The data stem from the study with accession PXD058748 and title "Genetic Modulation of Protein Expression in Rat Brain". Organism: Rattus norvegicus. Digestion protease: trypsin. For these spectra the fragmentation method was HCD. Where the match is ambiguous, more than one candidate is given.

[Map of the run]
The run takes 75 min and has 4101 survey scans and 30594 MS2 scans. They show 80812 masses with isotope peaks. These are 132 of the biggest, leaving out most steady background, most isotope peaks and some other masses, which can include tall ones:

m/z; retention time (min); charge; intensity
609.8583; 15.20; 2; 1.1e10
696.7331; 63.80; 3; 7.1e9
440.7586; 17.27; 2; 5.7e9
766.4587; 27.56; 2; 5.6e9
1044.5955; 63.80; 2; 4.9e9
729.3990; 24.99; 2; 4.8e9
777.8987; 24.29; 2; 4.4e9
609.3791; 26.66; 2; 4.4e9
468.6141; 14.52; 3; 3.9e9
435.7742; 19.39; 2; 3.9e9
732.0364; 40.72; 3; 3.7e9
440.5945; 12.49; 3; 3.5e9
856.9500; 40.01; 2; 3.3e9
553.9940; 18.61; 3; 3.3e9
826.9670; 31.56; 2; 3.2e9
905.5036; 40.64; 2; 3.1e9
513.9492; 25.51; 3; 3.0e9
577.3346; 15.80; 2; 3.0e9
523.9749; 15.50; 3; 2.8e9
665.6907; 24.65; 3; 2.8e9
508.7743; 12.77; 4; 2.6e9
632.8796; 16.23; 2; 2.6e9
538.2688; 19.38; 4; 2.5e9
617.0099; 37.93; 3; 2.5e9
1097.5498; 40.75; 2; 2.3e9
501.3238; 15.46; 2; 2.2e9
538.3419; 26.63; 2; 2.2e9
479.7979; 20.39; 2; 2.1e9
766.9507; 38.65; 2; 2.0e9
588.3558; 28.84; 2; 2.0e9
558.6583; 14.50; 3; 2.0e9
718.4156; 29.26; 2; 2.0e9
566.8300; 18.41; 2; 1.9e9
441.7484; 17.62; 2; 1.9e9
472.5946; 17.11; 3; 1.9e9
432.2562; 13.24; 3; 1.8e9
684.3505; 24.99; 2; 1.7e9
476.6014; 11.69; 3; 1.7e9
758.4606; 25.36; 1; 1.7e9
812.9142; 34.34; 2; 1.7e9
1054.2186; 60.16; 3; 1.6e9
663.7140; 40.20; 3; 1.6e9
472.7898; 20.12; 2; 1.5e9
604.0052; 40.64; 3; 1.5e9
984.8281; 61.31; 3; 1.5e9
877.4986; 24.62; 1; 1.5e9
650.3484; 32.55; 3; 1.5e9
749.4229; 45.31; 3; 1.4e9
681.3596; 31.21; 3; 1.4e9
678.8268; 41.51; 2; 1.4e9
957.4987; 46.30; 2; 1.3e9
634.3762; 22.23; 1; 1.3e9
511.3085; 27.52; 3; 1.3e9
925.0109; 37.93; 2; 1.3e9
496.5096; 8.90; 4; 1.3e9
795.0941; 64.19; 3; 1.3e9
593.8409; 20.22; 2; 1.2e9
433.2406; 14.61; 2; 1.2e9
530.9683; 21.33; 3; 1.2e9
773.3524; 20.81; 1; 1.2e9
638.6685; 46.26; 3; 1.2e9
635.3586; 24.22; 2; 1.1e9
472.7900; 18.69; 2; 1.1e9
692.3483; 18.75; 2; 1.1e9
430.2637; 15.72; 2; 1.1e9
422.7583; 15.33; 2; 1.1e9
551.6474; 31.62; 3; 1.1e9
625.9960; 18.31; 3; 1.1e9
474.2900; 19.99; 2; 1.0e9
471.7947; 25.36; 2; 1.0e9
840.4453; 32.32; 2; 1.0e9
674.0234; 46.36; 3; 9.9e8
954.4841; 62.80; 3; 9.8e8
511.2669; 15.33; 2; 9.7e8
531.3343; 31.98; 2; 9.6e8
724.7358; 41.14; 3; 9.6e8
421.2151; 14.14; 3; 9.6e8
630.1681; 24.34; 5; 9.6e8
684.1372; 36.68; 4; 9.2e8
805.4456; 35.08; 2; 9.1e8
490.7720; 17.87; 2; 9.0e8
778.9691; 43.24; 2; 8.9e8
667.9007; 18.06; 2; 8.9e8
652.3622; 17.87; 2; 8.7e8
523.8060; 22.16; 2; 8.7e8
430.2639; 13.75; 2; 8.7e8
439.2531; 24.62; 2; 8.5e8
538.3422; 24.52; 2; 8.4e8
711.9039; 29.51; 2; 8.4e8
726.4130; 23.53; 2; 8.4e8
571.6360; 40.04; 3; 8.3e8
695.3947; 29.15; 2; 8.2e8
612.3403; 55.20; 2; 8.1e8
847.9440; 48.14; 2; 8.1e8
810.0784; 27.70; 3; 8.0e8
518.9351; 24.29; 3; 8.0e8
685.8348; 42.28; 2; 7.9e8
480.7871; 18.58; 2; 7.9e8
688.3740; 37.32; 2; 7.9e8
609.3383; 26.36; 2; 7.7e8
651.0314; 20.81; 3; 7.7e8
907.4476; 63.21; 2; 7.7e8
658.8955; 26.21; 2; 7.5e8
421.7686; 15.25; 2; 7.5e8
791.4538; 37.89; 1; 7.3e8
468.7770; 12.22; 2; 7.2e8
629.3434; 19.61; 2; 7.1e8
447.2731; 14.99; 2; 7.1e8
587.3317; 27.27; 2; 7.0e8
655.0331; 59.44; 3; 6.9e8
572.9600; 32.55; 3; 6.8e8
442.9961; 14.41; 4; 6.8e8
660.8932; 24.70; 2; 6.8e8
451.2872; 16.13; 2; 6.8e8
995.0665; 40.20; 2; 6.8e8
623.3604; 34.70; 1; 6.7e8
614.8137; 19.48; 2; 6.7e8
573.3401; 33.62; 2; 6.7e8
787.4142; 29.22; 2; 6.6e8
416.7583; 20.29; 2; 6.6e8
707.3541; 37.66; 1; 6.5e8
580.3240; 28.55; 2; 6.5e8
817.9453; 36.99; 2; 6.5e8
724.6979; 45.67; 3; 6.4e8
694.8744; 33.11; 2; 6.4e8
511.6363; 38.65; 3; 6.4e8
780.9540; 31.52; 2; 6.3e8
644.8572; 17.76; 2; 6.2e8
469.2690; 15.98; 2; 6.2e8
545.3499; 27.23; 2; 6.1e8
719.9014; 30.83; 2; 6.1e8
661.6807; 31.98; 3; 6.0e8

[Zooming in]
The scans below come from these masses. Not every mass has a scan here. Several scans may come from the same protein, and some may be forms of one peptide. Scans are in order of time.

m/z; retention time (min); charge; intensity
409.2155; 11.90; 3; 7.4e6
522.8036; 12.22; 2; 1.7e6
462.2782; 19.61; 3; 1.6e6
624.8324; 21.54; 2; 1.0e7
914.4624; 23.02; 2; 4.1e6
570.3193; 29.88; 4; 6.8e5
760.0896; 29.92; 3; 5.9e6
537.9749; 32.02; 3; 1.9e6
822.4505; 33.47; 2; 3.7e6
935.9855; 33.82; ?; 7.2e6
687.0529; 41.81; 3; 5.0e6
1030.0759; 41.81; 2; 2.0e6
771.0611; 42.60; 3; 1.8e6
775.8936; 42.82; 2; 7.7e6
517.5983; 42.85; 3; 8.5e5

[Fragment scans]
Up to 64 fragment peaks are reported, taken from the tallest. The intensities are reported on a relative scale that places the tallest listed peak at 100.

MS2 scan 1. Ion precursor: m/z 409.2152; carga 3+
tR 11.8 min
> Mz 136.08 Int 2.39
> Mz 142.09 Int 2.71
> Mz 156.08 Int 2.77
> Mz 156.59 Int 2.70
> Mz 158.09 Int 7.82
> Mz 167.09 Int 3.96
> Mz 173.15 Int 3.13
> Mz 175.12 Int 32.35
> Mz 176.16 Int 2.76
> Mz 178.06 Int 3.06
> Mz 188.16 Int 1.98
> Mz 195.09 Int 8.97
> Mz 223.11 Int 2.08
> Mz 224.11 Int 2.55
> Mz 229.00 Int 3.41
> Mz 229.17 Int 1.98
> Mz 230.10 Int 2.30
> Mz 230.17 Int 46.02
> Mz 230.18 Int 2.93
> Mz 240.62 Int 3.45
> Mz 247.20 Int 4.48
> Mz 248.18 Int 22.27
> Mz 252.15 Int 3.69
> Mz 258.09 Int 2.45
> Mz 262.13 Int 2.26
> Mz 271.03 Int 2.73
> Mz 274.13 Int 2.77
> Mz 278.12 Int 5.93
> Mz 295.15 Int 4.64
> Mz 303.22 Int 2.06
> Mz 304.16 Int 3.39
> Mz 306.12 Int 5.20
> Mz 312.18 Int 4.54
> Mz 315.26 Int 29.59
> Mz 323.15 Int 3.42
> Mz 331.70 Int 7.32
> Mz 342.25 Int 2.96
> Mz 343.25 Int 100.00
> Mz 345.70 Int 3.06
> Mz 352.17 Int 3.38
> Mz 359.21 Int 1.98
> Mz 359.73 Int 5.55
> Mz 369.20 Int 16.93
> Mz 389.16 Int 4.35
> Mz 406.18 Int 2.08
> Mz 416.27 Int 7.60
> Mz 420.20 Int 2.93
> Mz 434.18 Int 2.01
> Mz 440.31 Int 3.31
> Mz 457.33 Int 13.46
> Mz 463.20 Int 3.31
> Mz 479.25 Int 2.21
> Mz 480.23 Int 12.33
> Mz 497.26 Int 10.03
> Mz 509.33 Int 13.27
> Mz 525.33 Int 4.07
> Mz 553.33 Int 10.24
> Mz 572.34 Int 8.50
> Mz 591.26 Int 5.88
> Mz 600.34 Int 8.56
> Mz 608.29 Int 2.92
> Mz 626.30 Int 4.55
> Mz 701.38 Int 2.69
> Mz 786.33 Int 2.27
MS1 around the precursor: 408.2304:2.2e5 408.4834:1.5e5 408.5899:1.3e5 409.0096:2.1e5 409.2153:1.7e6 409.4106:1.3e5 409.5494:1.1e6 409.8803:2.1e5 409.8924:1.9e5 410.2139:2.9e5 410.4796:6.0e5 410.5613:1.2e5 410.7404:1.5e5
Rank 1: (tmt)-LPC(cam)EQGHR
Confidence in the match: 99%
Identified fragments:
- y1, 175.12
- y2, 312.18
- y2²⁺, 156.59
- y3, 369.20
- y4, 497.26
- y5, 626.30
- y6, 786.33
- b1, 343.25
- b2, 440.31
- b3, 600.34
- y1-NH3, 158.09
- y2-NH3, 295.15
- y3-NH3, 352.17
- y4-H2O, 479.25
- y4-NH3, 480.23
- y4-NH3²⁺, 240.62
- y5-H2O, 608.29
- a1, 315.26
- a3, 572.34
- int(GH-CO), 167.09
- int(GH), 195.09
- int(PC(cam)-CO), 230.10
- int(PC(cam)), 258.09
- int(QGH), 323.15
- cleaved tag, 230.17

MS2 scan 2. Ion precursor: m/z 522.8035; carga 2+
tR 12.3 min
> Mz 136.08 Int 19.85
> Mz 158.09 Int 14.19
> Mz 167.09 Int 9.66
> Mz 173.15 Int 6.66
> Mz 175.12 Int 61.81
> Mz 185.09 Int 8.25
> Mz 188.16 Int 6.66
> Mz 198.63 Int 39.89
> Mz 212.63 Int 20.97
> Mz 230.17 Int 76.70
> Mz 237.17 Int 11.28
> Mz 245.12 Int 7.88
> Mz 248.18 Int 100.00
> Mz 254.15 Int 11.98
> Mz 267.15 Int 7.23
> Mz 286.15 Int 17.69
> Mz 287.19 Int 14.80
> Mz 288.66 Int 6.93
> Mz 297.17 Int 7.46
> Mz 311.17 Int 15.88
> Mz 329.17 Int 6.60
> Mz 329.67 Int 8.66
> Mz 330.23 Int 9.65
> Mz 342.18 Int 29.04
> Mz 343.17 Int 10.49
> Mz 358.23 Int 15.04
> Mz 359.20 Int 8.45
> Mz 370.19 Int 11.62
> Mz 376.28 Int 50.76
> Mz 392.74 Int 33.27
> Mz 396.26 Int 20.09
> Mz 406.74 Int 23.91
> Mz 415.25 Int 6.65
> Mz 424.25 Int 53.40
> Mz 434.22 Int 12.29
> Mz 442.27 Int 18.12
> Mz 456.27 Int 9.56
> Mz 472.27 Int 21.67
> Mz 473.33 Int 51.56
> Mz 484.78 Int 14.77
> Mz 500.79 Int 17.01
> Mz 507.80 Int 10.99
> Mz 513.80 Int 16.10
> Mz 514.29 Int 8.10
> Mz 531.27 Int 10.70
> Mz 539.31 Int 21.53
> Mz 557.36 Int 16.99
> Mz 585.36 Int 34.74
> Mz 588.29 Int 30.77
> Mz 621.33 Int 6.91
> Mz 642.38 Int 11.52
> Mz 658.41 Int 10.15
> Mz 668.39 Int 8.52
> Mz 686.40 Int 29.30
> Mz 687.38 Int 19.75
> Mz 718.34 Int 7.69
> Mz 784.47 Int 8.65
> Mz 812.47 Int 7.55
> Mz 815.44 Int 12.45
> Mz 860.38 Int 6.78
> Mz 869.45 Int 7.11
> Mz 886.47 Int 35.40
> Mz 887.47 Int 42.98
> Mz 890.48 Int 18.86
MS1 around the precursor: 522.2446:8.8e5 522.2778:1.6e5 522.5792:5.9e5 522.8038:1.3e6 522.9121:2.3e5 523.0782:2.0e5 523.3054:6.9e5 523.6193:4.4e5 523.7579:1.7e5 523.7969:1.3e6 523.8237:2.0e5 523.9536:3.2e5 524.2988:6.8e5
Rank 1: (tmt)-QGGLTPSR
Confidence in the match: 98%
Identified fragments:
- y1, 175.12
- y3, 359.20
- y7, 687.38
- b1, 358.23
- b2, 415.25
- b3, 472.27
- b4, 585.36
- b5, 686.40
- y1-NH3, 158.09
- y2-NH3, 245.12
- y3-NH3, 342.18
- b5-H2O, 668.39
- a1, 330.23
- a4, 557.36
- a5, 658.41
- precursor-H2O²⁺, 513.80
- precursor-NH3²⁺, 514.29
- cleaved tag, 230.17

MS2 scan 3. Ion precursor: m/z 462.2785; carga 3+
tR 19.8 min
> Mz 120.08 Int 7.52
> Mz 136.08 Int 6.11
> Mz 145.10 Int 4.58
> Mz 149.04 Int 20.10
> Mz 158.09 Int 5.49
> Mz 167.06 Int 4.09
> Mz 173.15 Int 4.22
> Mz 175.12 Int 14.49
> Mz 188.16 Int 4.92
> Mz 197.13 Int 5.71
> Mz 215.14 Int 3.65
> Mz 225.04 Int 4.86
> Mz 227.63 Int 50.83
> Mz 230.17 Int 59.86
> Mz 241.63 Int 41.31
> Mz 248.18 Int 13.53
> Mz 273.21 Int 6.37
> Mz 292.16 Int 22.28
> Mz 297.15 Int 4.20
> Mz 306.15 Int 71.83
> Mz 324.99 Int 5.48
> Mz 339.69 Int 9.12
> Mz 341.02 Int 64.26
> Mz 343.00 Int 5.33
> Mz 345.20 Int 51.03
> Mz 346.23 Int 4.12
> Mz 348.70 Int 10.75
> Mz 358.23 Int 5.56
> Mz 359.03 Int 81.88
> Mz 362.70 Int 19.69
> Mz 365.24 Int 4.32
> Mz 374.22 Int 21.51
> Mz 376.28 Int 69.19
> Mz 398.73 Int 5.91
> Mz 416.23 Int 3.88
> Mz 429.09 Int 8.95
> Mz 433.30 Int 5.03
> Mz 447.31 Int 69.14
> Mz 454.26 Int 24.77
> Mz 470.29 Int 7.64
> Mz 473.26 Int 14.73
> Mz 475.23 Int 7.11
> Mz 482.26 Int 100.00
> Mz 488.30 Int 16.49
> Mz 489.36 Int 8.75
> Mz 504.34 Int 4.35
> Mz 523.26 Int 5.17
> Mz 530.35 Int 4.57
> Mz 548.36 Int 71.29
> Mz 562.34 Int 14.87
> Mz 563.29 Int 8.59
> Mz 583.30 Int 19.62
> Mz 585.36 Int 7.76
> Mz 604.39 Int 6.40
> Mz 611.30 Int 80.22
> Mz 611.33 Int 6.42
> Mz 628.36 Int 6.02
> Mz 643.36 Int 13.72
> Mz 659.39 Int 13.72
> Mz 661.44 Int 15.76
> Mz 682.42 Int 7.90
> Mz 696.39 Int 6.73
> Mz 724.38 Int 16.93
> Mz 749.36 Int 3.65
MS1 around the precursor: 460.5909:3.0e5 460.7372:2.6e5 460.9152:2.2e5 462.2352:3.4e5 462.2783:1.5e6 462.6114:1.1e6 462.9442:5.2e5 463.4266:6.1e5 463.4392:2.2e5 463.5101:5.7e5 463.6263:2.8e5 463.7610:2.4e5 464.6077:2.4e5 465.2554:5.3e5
Rank 1: (tmt)-DHELITAK(tmt)
Confidence in the match: 99%
Identified fragments:
- y1, 376.28
- y2, 447.31
- y3, 548.36
- y4, 661.44
- b1, 345.20
- b2, 482.26
- b2²⁺, 241.63
- b3, 611.30
- b3²⁺, 306.15
- b4, 724.38
- b4²⁺, 362.70
- y3-H2O, 530.35
- b3-H2O²⁺, 297.15
- a2, 454.26
- a3, 583.30
- a4, 696.39
- int(IT-H2O), 197.13
- int(IT), 215.14
- cleaved tag, 230.17

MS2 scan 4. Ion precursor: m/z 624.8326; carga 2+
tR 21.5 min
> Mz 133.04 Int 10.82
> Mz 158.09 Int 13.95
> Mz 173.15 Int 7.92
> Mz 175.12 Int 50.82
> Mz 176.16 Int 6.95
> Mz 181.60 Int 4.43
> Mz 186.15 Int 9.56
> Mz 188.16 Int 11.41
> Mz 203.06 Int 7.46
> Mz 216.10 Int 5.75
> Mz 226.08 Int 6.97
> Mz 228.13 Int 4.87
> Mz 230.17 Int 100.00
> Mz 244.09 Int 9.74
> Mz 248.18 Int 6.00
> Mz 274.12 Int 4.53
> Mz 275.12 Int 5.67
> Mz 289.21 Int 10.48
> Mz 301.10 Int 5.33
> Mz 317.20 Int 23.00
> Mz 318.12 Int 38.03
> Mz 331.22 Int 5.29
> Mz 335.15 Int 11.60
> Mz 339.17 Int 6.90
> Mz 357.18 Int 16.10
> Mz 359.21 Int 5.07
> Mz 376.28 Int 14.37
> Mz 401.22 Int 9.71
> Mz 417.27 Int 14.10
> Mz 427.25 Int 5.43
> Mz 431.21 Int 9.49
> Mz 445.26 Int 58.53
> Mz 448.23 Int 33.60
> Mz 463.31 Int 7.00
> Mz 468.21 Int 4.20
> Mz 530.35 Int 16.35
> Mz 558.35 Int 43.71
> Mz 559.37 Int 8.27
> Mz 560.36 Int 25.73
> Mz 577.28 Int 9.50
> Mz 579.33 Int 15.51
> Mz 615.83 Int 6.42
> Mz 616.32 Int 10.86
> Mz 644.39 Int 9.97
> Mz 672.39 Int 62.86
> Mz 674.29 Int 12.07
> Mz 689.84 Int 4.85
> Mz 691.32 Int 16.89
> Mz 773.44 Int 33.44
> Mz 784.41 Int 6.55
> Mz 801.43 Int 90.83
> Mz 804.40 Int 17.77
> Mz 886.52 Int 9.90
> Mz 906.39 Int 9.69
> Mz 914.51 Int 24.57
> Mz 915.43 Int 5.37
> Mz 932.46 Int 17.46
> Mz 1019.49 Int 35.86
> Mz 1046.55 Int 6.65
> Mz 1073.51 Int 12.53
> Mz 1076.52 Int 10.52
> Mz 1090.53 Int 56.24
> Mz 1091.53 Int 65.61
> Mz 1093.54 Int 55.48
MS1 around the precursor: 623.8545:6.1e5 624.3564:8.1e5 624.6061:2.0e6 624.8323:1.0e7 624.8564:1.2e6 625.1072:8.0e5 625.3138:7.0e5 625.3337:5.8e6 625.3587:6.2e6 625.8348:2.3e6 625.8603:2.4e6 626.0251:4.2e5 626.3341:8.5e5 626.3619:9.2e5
Rank 1: (tmt)-SQLNELC(cam)R
Confidence in the match: 99%
Identified fragments:
- y1, 175.12
- y2, 335.15
- y3, 448.23
- y4, 577.28
- y5, 691.32
- y6, 804.40
- y7, 932.46
- b1, 317.20
- b2, 445.26
- b3, 558.35
- b4, 672.39
- b5, 801.43
- b6, 914.51
- y1-NH3, 158.09
- y2-NH3, 318.12
- y3-NH3, 431.21
- y5-NH3, 674.29
- y7-NH3, 915.43
- b2-H2O, 427.25
- b5-NH3, 784.41
- a1, 289.21
- a2, 417.27
- a3, 530.35
- a4, 644.39
- a5, 773.44
- a6, 886.52
- precursor-H2O²⁺, 615.83
- precursor-NH3²⁺, 616.32
- int(NE-CO), 216.10
- int(NE-H2O), 226.08
- int(LN), 228.13
- int(NE), 244.09
- int(LC(cam)), 274.12
- int(LNE-H2O), 339.17
- int(LNE), 357.18
- C(cam) immonium, 133.04
- cleaved tag, 230.17

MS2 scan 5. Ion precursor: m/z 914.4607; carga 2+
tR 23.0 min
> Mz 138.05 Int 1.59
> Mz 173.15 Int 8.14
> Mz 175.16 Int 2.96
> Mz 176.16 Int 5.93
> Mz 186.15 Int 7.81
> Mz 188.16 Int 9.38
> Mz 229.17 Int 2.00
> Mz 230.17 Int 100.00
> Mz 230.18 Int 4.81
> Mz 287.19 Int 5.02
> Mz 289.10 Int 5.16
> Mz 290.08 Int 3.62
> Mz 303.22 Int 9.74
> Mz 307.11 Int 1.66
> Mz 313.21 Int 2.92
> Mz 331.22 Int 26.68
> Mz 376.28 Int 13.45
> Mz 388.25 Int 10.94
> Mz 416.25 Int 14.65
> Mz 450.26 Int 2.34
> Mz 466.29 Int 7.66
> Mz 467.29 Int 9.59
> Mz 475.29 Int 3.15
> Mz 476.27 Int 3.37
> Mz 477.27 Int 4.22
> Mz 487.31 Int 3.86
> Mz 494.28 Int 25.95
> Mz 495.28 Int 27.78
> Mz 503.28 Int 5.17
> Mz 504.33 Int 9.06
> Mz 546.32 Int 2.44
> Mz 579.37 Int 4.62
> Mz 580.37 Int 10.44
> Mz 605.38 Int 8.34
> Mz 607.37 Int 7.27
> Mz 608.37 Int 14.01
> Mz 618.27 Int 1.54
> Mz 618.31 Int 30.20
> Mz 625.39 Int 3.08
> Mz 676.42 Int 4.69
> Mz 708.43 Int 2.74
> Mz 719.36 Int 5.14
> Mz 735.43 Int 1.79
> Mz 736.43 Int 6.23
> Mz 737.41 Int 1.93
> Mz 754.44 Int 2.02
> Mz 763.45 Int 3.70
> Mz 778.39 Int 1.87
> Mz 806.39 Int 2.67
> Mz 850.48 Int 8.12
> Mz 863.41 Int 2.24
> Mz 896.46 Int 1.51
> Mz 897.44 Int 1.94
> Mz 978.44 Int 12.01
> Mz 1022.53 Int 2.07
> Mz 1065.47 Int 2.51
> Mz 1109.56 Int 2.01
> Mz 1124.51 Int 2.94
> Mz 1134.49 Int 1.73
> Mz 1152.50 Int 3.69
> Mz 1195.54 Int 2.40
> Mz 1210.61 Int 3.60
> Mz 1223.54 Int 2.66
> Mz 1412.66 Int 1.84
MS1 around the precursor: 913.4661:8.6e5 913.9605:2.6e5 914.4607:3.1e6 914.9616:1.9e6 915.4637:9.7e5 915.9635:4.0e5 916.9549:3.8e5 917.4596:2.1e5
Rank 1: (tmt)-WSDTSGDSSATQK(tmt)
Confidence in the match: 99%
Identified fragments:
- y1, 376.28
- y2, 504.33
- y3, 605.38
- y4, 676.42
- y5, 763.45
- y6, 850.48
- y8, 1022.53
- y9, 1109.56
- y10, 1210.61
- y12, 1412.66
- b1, 416.25
- b2, 503.28
- b3, 618.31
- b4, 719.36
- b5, 806.39
- b6, 863.41
- b7, 978.44
- b8, 1065.47
- b9, 1152.50
- b10, 1223.54
- y2-NH3, 487.31
- b9-H2O, 1134.49
- a1, 388.25
- a2, 475.29
- a5, 778.39
- a9, 1124.51
- a10, 1195.54
- cleaved tag, 230.17

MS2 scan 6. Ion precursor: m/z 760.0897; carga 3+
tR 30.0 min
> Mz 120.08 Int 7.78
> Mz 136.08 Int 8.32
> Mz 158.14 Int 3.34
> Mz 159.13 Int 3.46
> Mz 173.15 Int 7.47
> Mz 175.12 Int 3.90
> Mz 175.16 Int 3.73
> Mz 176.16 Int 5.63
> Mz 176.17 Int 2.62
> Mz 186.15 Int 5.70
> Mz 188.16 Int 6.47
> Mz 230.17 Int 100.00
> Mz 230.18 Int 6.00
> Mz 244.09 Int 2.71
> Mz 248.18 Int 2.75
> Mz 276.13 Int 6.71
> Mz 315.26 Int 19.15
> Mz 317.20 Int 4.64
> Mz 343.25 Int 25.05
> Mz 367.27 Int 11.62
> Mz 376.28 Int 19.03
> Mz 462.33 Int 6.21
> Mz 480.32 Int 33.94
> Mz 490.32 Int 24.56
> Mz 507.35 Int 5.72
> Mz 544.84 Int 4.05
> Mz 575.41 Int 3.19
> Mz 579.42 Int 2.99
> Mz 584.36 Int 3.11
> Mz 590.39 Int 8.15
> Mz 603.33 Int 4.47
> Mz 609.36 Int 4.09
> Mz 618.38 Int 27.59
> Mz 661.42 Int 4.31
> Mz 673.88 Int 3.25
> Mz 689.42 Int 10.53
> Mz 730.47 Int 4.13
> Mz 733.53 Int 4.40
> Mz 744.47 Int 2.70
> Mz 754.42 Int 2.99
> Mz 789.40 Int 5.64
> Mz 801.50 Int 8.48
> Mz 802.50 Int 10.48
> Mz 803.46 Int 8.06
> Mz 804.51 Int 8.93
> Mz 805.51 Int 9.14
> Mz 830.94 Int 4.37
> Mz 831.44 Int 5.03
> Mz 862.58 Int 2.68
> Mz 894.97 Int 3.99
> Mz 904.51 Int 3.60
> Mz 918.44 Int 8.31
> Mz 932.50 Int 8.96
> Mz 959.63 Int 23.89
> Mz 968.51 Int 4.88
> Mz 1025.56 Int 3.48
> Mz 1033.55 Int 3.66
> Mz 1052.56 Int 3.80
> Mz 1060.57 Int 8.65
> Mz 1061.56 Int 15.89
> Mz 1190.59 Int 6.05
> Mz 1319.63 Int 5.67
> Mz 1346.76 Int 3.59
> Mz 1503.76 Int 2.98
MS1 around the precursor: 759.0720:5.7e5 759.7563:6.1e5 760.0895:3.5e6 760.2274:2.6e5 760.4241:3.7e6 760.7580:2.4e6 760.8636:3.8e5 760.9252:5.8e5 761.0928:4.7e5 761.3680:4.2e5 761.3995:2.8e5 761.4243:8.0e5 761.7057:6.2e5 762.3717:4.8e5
Rank 1: (tmt)-LFQANEEEEPEK(tmt)K(tmt)
Confidence in the match: 99%
Identified fragments:
- y1, 376.28
- y2, 733.53
- y2²⁺, 367.27
- y3, 862.58
- y4, 959.63
- y4²⁺, 480.32
- y5²⁺, 544.84
- y6²⁺, 609.36
- y7, 1346.76
- y7²⁺, 673.88
- y10²⁺, 830.94
- y11²⁺, 894.97
- y12²⁺, 968.51
- b1, 343.25
- b2, 490.32
- b3, 618.38
- b4, 689.42
- b5, 803.46
- b6, 932.50
- b7, 1061.56
- b8, 1190.59
- b9, 1319.63
- a1, 315.26
- a2, 462.33
- a3, 590.39
- a4, 661.42
- a6, 904.51
- a7, 1033.55
- precursor-NH3³⁺, 754.42
- int(NE), 244.09
- int(FQ), 276.13
- int(PEK(tmt)), 584.36
- F immonium, 120.08
- cleaved tag, 230.17
- y10²⁺+i, 831.44

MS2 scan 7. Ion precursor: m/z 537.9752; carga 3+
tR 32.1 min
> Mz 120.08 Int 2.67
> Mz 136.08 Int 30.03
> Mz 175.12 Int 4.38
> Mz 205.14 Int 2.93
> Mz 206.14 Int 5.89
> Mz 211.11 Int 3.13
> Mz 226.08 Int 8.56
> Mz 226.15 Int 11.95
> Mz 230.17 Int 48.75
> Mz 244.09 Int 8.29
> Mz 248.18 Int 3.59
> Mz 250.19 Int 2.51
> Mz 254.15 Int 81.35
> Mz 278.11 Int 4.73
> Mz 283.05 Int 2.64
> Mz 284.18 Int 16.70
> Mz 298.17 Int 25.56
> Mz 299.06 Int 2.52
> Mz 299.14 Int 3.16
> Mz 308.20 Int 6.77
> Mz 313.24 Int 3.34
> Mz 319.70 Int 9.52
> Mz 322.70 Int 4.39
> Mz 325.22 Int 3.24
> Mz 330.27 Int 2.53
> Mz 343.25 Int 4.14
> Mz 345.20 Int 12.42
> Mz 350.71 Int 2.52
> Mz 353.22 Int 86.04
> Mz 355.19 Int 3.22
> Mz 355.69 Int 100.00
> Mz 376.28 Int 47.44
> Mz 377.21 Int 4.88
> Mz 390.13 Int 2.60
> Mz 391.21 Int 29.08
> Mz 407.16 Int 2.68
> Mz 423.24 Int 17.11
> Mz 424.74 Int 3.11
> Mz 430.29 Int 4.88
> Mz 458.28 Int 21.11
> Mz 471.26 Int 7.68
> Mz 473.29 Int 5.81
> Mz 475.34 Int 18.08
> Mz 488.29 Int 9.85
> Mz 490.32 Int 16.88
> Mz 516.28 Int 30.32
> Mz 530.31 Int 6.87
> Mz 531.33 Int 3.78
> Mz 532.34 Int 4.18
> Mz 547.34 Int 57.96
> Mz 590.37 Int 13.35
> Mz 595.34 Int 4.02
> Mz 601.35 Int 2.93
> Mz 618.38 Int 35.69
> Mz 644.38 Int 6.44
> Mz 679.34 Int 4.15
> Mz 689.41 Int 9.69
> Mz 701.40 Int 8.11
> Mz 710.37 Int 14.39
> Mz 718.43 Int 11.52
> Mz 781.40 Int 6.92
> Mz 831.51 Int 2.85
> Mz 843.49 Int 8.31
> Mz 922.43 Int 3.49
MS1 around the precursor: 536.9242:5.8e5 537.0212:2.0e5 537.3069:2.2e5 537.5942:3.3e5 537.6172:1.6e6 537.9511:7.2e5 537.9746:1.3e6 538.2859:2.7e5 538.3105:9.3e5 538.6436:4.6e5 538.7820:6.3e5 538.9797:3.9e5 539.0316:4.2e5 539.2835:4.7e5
Rank 1: (tmt)-DLHDAIQDVK(tmt)
Confidence in the match: 99%
Identified fragments:
- y1, 376.28
- y2, 475.34
- y3, 590.37
- y4, 718.43
- y5, 831.51
- b1, 345.20
- b2, 458.28
- b3, 595.34
- b3²⁺, 298.17
- b4, 710.37
- b4²⁺, 355.69
- b5, 781.40
- b5²⁺, 391.21
- y4-NH3, 701.40
- y4-H2O²⁺, 350.71
- a2, 430.29
- cleaved tag, 230.17

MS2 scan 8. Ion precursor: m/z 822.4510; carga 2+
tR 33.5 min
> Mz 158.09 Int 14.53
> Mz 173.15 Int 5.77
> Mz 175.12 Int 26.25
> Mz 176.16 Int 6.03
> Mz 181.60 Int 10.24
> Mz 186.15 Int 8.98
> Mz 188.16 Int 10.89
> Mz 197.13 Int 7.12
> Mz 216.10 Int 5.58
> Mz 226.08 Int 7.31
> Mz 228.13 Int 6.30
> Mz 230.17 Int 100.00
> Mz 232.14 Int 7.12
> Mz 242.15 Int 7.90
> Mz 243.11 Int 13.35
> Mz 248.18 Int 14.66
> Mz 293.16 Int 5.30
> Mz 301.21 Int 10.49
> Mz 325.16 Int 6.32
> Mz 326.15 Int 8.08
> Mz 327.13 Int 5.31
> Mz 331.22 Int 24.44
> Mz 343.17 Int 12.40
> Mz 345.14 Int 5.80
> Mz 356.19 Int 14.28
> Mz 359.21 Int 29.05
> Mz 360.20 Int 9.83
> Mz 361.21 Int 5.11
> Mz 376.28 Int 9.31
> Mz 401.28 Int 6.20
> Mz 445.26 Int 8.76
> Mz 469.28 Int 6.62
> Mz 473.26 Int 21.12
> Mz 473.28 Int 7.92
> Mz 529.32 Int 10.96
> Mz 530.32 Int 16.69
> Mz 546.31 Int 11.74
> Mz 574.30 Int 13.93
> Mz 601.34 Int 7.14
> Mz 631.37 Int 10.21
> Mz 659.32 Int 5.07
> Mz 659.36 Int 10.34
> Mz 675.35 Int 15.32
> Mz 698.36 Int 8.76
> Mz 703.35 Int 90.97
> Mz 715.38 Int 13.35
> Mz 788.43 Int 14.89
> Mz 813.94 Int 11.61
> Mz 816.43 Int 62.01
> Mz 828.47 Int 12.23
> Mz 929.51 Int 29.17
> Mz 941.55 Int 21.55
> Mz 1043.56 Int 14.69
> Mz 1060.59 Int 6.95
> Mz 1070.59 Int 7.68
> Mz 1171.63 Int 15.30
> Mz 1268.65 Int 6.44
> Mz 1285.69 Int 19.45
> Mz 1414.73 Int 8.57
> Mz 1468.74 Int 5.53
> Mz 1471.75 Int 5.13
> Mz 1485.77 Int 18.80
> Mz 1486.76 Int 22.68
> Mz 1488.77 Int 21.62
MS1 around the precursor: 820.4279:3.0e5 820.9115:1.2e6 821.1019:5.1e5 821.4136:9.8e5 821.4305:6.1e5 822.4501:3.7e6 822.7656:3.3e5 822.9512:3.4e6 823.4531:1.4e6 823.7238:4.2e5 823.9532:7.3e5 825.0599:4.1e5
Rank 1: (tmt)-ENTEIINQLQGR
Confidence in the match: 99%
Identified fragments:
- y1, 175.12
- y2, 232.14
- y3, 360.20
- y4, 473.28
- y5, 601.34
- y6, 715.38
- y7, 828.47
- y8, 941.55
- y9, 1070.59
- y11, 1285.69
- b1, 359.21
- b2, 473.26
- b3, 574.30
- b4, 703.35
- b5, 816.43
- b6, 929.51
- b7, 1043.56
- y1-NH3, 158.09
- y3-NH3, 343.17
- y6-NH3, 698.36
- y11-NH3, 1268.65
- a1, 331.22
- a2, 445.26
- a3, 546.31
- a4, 675.35
- a5, 788.43
- precursor-NH3²⁺, 813.94
- int(NT), 216.10
- int(IN), 228.13
- int(QL), 242.15
- int(NQ), 243.11
- int(NTE-H2O), 327.13
- int(NTE), 345.14
- int(INQ), 356.19
- int(IINQ), 469.28
- cleaved tag, 230.17

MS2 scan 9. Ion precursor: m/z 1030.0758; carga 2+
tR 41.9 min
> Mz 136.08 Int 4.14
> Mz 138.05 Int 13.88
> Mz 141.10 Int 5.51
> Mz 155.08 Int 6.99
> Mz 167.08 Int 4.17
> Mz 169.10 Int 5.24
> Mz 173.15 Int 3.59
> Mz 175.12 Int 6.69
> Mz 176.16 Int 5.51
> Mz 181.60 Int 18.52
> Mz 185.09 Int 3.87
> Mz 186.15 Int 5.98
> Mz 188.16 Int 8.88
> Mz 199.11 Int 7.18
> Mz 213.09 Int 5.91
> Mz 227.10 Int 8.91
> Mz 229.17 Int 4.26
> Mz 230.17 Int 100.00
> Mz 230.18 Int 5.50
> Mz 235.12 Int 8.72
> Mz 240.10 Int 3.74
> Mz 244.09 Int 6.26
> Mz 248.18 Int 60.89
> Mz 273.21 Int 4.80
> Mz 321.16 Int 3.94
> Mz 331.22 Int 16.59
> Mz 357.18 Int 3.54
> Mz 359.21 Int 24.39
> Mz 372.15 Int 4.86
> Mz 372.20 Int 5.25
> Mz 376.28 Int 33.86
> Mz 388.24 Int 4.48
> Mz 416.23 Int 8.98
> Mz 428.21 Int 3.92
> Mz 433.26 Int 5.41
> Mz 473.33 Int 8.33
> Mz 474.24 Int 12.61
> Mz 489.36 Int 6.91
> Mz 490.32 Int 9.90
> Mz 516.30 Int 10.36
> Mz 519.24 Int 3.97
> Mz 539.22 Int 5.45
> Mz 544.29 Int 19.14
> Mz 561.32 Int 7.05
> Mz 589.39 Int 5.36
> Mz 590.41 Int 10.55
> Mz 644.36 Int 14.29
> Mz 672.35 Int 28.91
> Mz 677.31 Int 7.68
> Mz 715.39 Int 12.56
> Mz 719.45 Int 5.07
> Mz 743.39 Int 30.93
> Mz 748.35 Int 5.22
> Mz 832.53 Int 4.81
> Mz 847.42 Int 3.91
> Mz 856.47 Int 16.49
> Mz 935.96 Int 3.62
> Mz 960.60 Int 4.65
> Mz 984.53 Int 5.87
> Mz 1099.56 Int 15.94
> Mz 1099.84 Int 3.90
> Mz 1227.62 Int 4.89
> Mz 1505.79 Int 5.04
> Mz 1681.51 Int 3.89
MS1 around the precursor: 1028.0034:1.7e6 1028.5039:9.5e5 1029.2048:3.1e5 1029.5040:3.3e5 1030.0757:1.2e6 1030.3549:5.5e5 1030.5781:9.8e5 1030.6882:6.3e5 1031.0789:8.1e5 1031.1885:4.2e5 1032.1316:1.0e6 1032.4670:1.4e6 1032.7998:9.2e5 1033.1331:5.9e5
Rank 1: (tmt)-EGQQAIQDQLETLK(tmt)
Confidence in the match: 99%
Identified fragments:
- y1, 376.28
- y2, 489.36
- y3, 590.41
- y4, 719.45
- y5, 832.53
- y6, 960.60
- b1, 359.21
- b2, 416.23
- b3, 544.29
- b4, 672.35
- b5, 743.39
- b6, 856.47
- b7, 984.53
- b8, 1099.56
- b9, 1227.62
- a1, 331.22
- a2, 388.24
- a3, 516.30
- a4, 644.36
- a5, 715.39
- int(IQD), 357.18
- int(QDQ), 372.15
- int(AIQD), 428.21
- cleaved tag, 230.17

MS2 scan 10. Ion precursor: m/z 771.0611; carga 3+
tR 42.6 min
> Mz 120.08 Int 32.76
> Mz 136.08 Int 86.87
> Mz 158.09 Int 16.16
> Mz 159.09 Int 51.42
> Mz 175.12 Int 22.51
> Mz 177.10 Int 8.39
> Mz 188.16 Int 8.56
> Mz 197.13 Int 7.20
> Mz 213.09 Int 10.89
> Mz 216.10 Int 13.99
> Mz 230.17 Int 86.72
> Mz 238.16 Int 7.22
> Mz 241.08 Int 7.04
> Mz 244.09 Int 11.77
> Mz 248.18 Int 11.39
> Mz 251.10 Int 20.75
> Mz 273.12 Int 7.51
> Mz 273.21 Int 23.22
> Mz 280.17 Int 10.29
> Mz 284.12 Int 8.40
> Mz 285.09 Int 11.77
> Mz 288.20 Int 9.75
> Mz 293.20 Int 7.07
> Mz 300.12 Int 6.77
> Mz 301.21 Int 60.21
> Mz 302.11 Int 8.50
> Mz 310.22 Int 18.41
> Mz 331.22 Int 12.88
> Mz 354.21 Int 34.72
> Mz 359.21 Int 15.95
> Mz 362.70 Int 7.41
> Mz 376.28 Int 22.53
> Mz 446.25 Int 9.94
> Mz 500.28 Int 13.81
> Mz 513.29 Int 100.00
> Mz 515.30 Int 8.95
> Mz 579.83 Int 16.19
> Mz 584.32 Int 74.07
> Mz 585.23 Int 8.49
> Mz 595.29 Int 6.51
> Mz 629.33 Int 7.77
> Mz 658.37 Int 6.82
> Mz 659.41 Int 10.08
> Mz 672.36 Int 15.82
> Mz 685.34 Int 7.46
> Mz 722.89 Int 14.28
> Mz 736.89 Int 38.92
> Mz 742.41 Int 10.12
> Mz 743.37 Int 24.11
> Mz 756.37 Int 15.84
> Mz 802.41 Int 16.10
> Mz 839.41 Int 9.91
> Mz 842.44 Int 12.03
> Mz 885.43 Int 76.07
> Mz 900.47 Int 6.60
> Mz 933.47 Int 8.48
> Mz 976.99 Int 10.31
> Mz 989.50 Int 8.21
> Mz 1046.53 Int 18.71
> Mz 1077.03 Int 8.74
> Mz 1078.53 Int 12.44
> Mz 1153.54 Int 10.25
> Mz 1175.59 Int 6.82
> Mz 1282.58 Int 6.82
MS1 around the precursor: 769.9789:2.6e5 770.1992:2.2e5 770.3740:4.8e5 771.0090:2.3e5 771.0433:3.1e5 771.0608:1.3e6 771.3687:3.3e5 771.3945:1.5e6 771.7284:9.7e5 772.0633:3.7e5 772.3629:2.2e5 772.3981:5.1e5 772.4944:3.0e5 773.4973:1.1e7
Rank 1: (tmt)-ESPK(tmt)EEANEMLTTMSR
Confidence in the match: 99%
Identified fragments:
- y1, 175.12
- y5, 595.29
- y7, 839.41
- y10, 1153.54
- y11, 1282.58
- y14²⁺, 933.47
- y15²⁺, 976.99
- b1, 359.21
- b2, 446.25
- b5²⁺, 515.30
- b6²⁺, 579.83
- b8²⁺, 672.36
- b9²⁺, 736.89
- b10²⁺, 802.41
- y1-NH3, 158.09
- b12-H2O²⁺, 900.47
- a1, 331.22
- cleaved tag, 230.17

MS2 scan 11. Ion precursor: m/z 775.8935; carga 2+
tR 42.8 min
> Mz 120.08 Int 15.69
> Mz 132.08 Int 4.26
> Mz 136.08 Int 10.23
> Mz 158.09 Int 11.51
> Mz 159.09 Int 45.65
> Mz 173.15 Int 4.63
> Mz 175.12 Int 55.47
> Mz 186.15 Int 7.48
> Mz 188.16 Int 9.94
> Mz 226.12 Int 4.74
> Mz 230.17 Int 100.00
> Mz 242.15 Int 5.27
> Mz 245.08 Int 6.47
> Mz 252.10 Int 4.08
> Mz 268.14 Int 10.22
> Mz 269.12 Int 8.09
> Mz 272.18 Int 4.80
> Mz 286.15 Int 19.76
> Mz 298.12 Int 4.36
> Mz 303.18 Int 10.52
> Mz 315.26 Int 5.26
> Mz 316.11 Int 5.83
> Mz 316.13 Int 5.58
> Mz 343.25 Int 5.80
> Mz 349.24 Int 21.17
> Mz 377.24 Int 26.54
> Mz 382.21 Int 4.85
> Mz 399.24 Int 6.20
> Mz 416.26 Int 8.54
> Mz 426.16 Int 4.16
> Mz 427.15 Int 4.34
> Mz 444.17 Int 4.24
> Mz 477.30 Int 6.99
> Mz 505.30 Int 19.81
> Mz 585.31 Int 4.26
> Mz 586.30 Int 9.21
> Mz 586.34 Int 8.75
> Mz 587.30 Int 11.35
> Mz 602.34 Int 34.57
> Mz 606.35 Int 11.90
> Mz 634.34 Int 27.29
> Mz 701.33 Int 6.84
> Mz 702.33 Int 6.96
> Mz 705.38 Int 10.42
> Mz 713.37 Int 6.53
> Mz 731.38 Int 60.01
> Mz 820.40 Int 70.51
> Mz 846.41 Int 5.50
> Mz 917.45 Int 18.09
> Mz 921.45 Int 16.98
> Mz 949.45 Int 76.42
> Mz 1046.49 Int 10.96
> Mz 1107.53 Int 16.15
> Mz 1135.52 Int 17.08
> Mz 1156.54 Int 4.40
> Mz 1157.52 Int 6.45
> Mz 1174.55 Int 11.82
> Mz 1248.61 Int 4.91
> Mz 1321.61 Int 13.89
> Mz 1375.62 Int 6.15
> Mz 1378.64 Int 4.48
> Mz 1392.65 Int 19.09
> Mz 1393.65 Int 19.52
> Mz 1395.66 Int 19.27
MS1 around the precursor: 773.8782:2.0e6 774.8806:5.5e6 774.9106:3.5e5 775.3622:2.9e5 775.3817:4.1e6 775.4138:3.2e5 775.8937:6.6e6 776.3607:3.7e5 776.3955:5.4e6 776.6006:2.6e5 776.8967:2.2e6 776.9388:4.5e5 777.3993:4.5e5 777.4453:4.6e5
Rank 1: (tmt)-FQEADEWLQR
Confidence in the match: 99%
Identified fragments:
- y1, 175.12
- y2, 303.18
- y3, 416.26
- y4, 602.34
- y5, 731.38
- y6, 846.41
- y7, 917.45
- y8, 1046.49
- y9, 1174.55
- b1, 377.24
- b2, 505.30
- b3, 634.34
- b4, 705.38
- b5, 820.40
- b6, 949.45
- b7, 1135.52
- b8, 1248.61
- y1-NH3, 158.09
- y2-NH3, 286.15
- y3-NH3, 399.24
- y4-NH3, 585.31
- y5-H2O, 713.37
- y9-H2O, 1156.54
- y9-NH3, 1157.52
- a1, 349.24
- a2, 477.30
- a3, 606.35
- a6, 921.45
- a7, 1107.53
- int(LQ), 242.15
- int(DE), 245.08
- int(EW-H2O), 298.12
- int(EAD), 316.11
- int(EW), 316.13
- int(QEAD), 444.17
- F immonium, 120.08
- W immonium, 159.09
- cleaved tag, 230.17

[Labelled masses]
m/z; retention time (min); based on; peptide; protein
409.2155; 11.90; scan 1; (tmt)-LPC(cam)EQGHR; Syne1
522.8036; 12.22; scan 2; (tmt)-QGGLTPSR; Nav1
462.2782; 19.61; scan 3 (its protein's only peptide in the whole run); (tmt)-DHELITAK(tmt); Sp100 (rests on one peptide)
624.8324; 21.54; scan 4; (tmt)-SQLNELC(cam)R; Syne1
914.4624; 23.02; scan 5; (tmt)-WSDTSGDSSATQK(tmt); Syne1
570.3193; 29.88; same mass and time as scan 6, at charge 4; (tmt)-LFQANEEEEPEK(tmt)K(tmt); Nav1
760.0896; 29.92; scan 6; (tmt)-LFQANEEEEPEK(tmt)K(tmt); Nav1
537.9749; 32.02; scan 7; (tmt)-DLHDAIQDVK(tmt); Syne1
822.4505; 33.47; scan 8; (tmt)-ENTEIINQLQGR; Syne1
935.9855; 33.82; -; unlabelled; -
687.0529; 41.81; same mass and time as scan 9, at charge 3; (tmt)-EGQQAIQDQLETLK(tmt); Syne1
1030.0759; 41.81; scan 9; (tmt)-EGQQAIQDQLETLK(tmt); Syne1
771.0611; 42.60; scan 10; (tmt)-ESPK(tmt)EEANEMLTTMSR; Syne1
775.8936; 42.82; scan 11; (tmt)-FQEADEWLQR; Syne1
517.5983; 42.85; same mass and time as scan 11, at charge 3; (tmt)-FQEADEWLQR; Syne1

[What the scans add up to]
- Scans 1, 4, 5, 7, 8, 9, 10 and 11: 8 peptides of Spectrin repeat containing nuclear envelope protein 1 (Syne1, A0ABK0LEP2). These scans cover residues 75-82, 766-781, 1896-1905, 2686-2699, 2854-2866, 3009-3016, 3595-3604 and 5210-5221 of its 8820 residues.
- Scans 2 and 6: 2 peptides of Neuron navigator 1 (Nav1, D4A5I4). These scans cover residues 986-993 and 1568-1580 of its 2152 residues.